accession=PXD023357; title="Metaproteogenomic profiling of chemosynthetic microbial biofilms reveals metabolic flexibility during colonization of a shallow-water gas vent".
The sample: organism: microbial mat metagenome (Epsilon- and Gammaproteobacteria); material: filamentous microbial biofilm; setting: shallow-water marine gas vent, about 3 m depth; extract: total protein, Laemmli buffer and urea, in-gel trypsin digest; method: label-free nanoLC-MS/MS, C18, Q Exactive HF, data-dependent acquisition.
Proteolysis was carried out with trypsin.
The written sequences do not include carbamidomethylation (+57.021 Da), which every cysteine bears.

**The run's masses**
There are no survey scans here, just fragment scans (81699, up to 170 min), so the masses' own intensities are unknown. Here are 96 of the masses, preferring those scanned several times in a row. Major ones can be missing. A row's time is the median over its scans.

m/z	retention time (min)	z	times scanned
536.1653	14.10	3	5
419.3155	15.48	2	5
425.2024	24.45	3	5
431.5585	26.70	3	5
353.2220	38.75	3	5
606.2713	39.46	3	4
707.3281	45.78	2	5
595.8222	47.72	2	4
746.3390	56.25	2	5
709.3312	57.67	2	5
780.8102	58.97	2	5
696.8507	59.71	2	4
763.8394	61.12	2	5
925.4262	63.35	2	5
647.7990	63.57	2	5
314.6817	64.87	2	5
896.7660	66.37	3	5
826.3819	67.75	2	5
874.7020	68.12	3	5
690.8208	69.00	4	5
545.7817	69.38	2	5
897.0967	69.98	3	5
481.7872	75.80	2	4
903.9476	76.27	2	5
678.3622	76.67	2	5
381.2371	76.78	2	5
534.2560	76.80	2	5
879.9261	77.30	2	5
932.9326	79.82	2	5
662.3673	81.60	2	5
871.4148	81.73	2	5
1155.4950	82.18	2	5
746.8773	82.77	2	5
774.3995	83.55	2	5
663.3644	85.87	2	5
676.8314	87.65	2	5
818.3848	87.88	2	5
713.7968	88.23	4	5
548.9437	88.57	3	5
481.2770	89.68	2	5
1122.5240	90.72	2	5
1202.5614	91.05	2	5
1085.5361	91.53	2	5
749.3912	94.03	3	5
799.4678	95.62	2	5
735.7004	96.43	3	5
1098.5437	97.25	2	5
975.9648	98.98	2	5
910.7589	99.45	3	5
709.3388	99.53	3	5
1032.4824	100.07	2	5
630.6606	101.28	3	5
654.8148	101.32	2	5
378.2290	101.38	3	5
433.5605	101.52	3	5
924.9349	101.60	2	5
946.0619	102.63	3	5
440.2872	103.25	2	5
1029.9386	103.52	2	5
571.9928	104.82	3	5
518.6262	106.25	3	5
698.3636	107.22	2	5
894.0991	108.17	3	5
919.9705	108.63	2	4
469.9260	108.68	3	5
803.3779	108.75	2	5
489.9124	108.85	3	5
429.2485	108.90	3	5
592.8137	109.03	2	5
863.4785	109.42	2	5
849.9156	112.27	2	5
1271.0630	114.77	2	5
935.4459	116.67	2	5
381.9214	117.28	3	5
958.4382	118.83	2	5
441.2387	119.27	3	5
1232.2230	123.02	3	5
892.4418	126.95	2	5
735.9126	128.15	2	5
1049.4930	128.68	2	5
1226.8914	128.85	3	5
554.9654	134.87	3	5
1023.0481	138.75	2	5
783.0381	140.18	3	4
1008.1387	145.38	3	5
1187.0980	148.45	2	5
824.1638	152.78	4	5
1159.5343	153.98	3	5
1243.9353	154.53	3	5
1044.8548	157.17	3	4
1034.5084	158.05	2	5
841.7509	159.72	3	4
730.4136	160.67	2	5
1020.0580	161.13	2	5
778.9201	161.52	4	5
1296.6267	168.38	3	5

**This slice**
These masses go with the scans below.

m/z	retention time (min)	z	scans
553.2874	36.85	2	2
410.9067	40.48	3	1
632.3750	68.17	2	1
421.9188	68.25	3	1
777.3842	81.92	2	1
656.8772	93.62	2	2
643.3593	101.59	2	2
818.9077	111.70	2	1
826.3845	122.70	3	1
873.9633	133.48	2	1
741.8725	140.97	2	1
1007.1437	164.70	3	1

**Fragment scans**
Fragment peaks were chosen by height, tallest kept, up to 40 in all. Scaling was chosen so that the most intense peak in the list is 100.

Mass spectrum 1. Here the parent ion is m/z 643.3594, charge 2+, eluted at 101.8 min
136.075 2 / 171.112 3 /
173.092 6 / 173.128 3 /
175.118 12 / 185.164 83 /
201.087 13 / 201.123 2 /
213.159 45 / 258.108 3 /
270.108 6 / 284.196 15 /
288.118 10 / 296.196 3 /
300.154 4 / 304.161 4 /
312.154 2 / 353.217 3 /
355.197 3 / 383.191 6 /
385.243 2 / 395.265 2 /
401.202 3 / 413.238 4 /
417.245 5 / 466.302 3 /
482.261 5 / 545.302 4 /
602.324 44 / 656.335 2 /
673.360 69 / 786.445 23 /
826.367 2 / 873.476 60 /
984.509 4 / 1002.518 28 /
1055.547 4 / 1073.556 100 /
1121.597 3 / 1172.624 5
Match: LVAESIAGQLER, probability 99%
Annotation: y(10) 1073.56; a(2) 185.16; y(6) 673.36; y(8) 873.48; b(2) 213.16; y(5) 602.32; y(9) 1002.52; y(7) 786.45; b(3) 284.20; int AE 201.09; y(1) 175.12; int AES 288.12; int AES-H2O 270.11; int AE-CO 173.09; y(3) 417.25; b(5)-H2O 482.26; y(11) 1172.62; y(4) 545.30; y(9)-H2O 984.51; b(4) 413.24; int VAE 300.15; y(2) 304.16; y(10)-H2O 1055.55; int AESI 401.20; int SI-CO 173.13; int VA 171.11; y(6)-NH3 656.34; a(4) 385.24; int SI 201.12

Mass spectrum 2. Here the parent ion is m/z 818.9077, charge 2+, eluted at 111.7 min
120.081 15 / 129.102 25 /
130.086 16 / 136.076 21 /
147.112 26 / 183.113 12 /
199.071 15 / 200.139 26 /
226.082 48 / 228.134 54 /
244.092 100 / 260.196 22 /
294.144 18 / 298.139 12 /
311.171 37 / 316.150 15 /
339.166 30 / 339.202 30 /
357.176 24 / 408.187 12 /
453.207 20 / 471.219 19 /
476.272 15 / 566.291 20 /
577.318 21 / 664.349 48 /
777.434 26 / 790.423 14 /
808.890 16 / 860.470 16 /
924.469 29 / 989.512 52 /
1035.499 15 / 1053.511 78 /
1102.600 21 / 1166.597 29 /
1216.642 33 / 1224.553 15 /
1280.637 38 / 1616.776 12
Match: ENINIEM(ox)ISTSEIK, probability 99%
Annotation: b(2) 244.09; y(9) 1053.51; int NI 228.13; y(9)-CH4SO 989.51; b(2)-H2O 226.08; y(6) 664.35; y(11) 1280.64; y(11)-CH4SO 1216.64; b(3)-H2O 339.17; y(10) 1166.60; y(8) 924.47; y(1) 147.11; int NI-CO 200.14; y(7) 777.43; y(1)-H2O 129.10; b(3) 357.18; y(2) 260.20; y(10)-CH4SO 1102.60; y(5) 577.32; b(4)-H2O 453.21; b(5)-H2O 566.29; b(4) 471.22; y(8)-CH4SO 860.47; y(1)-NH3 130.09; y(9)-H2O 1035.50; y(4) 476.27

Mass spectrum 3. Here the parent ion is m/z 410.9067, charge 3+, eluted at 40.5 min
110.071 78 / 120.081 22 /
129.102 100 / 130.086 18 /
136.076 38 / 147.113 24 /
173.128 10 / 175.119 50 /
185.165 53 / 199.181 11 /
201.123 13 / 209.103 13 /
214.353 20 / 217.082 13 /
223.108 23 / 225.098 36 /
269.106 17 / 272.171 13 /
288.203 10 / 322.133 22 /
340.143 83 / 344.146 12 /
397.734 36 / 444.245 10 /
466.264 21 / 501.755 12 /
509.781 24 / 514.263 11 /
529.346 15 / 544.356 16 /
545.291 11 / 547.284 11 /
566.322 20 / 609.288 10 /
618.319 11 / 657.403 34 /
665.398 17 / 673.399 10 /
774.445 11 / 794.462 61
Match: VLSHHQQLIR, probability 99%
Annotation: H immonium 110.07; y(6) 794.46; a(2) 185.17; y(1) 175.12; y(6)^2 397.73; y(5) 657.40; y(8)^2 509.78; y(7)^2 466.26; y(9)^2 566.32; y(4) 529.35; y(2) 288.20

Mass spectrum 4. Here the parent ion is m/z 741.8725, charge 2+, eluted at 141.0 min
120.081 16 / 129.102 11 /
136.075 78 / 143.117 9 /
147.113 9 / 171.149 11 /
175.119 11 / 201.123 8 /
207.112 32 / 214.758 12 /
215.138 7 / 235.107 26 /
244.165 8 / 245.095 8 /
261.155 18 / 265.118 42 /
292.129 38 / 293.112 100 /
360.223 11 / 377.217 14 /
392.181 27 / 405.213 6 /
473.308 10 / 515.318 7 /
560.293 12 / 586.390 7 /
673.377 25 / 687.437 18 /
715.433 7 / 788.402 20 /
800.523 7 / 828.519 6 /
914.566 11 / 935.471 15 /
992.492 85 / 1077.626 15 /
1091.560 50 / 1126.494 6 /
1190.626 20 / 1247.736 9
Match: YEVVGFDIAQWR, probability 99%
Annotation: b(2) 293.11; y(8) 992.49; Y immonium 136.08; y(9) 1091.56; a(2) 265.12; b(3) 392.18; y(5) 673.38; y(10) 1190.63; y(6) 788.40; F immonium 120.08; y(7) 935.47; y(4) 560.29; y(1) 175.12

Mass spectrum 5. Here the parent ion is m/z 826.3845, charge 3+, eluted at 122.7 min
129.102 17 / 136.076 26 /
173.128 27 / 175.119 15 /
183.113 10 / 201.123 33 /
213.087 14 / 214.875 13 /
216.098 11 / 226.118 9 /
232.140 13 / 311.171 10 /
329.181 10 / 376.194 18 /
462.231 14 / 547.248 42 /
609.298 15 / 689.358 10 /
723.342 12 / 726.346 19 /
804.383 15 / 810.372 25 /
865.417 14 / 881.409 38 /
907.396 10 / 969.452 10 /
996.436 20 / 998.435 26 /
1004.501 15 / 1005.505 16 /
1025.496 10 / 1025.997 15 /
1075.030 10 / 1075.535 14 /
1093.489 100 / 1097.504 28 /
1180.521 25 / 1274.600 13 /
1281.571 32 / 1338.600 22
Match: DKWNYYAGVVTSPDASNFTEGR, probability 99%
Annotation: y(10) 1093.49; y(10)^2 547.25; y(8) 881.41; int VT 201.12; y(12) 1281.57; b(9) 1097.50; int VT-CO 173.13; b(8) 998.44; Y immonium 136.08; y(11) 1180.52; y(7) 810.37; y(9) 996.44; y(1) 175.12; y(5) 609.30; y(16)^2 804.38; y(4) 462.23; int PD 213.09; y(2) 232.14; y(6) 723.34; int VT-H2O 183.11; b(2)-H2O 226.12

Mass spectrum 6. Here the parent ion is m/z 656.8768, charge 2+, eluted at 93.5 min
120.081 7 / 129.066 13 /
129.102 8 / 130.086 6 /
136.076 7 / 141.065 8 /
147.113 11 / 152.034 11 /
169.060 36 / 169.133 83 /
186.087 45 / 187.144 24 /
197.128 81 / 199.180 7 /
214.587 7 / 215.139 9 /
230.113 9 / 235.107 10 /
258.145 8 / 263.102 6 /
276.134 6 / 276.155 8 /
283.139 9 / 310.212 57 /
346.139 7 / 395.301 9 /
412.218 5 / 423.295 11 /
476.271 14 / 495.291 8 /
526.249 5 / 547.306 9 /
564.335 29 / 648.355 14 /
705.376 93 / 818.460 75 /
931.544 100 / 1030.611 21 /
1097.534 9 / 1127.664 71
Match: GQPVLIGTASIEK, probability 99%
Annotation: y(9) 931.54; y(7) 705.38; int PV-CO 169.13; int PV 197.13; y(8) 818.46; y(11) 1127.66; int PVL 310.21; b(2) 186.09; b(2)-NH3 169.06; y(11)^2 564.34; y(10) 1030.61; y(4) 476.27; y(6) 648.36; int PVLI 423.30; y(1) 147.11; int GTA 230.11; b(3) 283.14; y(5) 547.31; b(5) 495.29; y(2)-H2O 258.15; y(1)-H2O 129.10; y(2) 276.16; y(1)-NH3 130.09

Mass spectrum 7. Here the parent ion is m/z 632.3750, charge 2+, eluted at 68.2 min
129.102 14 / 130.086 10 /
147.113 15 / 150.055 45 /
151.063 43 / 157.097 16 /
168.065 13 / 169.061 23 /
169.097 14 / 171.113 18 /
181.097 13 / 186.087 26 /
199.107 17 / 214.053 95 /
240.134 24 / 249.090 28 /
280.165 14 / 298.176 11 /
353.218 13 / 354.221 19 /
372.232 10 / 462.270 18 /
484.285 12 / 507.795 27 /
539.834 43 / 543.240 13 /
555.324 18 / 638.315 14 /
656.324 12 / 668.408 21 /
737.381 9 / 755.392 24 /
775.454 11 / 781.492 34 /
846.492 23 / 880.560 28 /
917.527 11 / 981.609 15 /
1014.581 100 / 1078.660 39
Match: GQPTVILAHTVK, probability 99%
Annotation: y(10)^2 539.83; y(10) 1078.66; y(7) 781.49; y(8) 880.56; b(2) 186.09; b(2)-NH3 169.06; y(6) 668.41; y(5) 555.32; y(1) 147.11; y(9) 981.61; int PTV-H2O 280.17; y(1)-H2O 129.10; y(4) 484.29; b(9) 917.53; int PTV 298.18; y(1)-NH3 130.09

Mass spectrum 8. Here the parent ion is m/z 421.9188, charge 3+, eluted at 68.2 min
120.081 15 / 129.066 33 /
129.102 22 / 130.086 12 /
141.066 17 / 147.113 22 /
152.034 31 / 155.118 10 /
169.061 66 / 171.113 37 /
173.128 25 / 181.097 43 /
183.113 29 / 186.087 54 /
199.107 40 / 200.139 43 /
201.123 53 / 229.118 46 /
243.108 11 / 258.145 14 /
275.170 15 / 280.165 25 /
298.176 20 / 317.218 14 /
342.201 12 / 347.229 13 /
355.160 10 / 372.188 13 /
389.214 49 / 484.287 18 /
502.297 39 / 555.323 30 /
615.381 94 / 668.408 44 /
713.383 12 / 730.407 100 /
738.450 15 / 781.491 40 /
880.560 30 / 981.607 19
Same neutral mass as scan 7, in a different charge state and at about the same time. Recurring here: scan 7's b(2), y(1), y(4), y(5), y(6), y(7), y(8) and y(9).
Match: GQPTVILAHTVK, probability 99%
Annotation: b(2)-NH3 169.06; b(2) 186.09; y(6) 668.41; y(7) 781.49; y(5) 555.32; y(8) 880.56; int PTV-H2O 280.17; y(1) 147.11; y(1)-H2O 129.10; int PTV 298.18; y(9) 981.61; y(4) 484.29; y(3) 347.23; y(1)-NH3 130.09

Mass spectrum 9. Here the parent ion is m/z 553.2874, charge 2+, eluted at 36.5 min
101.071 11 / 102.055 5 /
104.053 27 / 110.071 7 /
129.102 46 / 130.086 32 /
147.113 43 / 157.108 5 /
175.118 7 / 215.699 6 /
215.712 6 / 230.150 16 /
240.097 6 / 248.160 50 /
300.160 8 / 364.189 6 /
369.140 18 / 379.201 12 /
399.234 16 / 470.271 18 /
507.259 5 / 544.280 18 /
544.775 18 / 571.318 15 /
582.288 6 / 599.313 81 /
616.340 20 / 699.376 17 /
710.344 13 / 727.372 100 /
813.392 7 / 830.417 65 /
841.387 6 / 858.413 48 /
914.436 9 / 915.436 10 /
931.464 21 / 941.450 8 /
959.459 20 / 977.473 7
Match: RIEAEQMTK, probability 99%
Annotation: b(6) 727.37; b(5) 599.31; a(7) 830.42; y(2) 248.16; b(7) 858.41; y(1)-H2O 129.10; y(1) 147.11; y(1)-NH3 130.09; M immonium 104.05; a(8) 931.46; b(8) 959.46; b(4) 470.27; parent-NH3^2 544.78; parent-H2O^2 544.28; a(6) 699.38; b(3) 399.23; y(2)-H2O 230.15; a(5) 571.32; b(6)-NH3 710.34; y(3) 379.20; Q immonium 101.07; b(5)^2 300.16; b(8)-H2O 941.45; b(7)-NH3 841.39; b(5)-NH3 582.29; b(6)^2 364.19; E immonium 102.06; y(4) 507.26

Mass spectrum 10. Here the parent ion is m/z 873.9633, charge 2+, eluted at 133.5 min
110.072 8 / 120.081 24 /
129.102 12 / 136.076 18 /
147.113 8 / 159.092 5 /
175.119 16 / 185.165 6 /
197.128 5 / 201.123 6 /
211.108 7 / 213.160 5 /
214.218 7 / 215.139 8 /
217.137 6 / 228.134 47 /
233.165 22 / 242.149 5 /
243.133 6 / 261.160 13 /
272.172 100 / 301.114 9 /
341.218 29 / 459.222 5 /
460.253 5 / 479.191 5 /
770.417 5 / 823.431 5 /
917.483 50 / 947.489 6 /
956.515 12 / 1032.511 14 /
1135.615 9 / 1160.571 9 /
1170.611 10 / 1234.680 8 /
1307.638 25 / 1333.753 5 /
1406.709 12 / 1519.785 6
Match: VQIVFQDPYSALNPR, probability 99%
Annotation: y(2) 272.17; y(8) 917.48; b(2) 228.13; b(3) 341.22; y(11) 1307.64; F immonium 120.08; Y immonium 136.08; y(1) 175.12; y(9) 1032.51; y(12) 1406.71; y(10) 1160.57; b(2)-NH3 211.11; y(13) 1519.79; int IV-CO 185.17; int IV 213.16; int QI 242.15

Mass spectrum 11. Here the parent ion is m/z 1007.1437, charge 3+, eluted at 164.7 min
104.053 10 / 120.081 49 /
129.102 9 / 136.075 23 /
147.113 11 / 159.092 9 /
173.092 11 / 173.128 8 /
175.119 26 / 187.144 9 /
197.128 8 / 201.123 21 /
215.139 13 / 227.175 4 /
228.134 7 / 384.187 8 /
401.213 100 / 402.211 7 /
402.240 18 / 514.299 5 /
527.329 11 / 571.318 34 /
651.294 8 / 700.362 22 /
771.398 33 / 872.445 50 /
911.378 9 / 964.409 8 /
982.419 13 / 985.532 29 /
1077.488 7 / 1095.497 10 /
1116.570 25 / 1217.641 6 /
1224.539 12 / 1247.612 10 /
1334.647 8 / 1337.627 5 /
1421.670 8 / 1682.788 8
Match: TAYDVTMEALEIGGFSSMMITAEGIPER, probability 99%
Annotation: y(3) 401.21; y(8) 872.45; F immonium 120.08; y(5) 571.32; y(7) 771.40; y(9) 985.53; y(1) 175.12; y(10) 1116.57; Y immonium 136.08; y(6) 700.36; int VT 201.12; int IT 215.14; b(9) 982.42; b(11) 1224.54; b(2) 173.09; y(11) 1247.61; b(10) 1095.50; M immonium 104.05; b(8) 911.38; int IT-CO 187.14; int VT-CO 173.13; int IT-H2O 197.13; y(3)-NH3 384.19; b(9)-H2O 964.41; y(16) 1682.79; b(6) 651.29; y(13) 1421.67; y(12) 1334.65; int IGG 228.13; b(10)-H2O 1077.49; b(12) 1337.63; y(4) 514.30

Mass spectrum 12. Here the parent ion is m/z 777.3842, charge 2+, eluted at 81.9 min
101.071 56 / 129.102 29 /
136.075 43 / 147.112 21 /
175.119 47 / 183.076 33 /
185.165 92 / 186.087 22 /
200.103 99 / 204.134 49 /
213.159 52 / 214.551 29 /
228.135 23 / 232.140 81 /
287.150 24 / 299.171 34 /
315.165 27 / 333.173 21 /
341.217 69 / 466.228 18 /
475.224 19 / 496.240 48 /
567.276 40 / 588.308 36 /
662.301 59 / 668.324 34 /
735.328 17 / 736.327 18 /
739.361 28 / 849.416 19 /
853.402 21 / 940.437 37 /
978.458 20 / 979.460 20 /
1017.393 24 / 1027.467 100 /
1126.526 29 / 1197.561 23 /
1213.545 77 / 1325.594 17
Match: LVQWSSNATAYEGK, probability 99%
Annotation: y(10) 1027.47; a(2) 185.17; y(11) 1213.55; b(3) 341.22; y(12)-H2O^2 662.30; Q immonium 101.07; b(2) 213.16; y(2) 204.13; y(4) 496.24; Y immonium 136.08; y(5) 567.28; y(9) 940.44; y(6) 668.32; y(1)-H2O 129.10; y(7) 739.36; y(3)-H2O 315.17; int VQ 228.14; int NA 186.09; y(3) 333.17; y(8) 853.40; y(1) 147.11

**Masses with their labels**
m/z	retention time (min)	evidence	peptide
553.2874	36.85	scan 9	RIEAEQMTK
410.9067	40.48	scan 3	VLSHHQQLIR
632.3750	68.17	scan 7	GQPTVILAHTVK
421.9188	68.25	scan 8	GQPTVILAHTVK
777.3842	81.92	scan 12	LVQWSSNATAYEGK
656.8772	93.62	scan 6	GQPVLIGTASIEK
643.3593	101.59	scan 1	LVAESIAGQLER
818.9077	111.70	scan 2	ENINIEM(ox)ISTSEIK
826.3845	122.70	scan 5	DKWNYYAGVVTSPDASNFTEGR
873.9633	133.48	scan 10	VQIVFQDPYSALNPR
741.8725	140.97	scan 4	YEVVGFDIAQWR
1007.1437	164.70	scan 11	TAYDVTMEALEIGGFSSMMITAEGIPER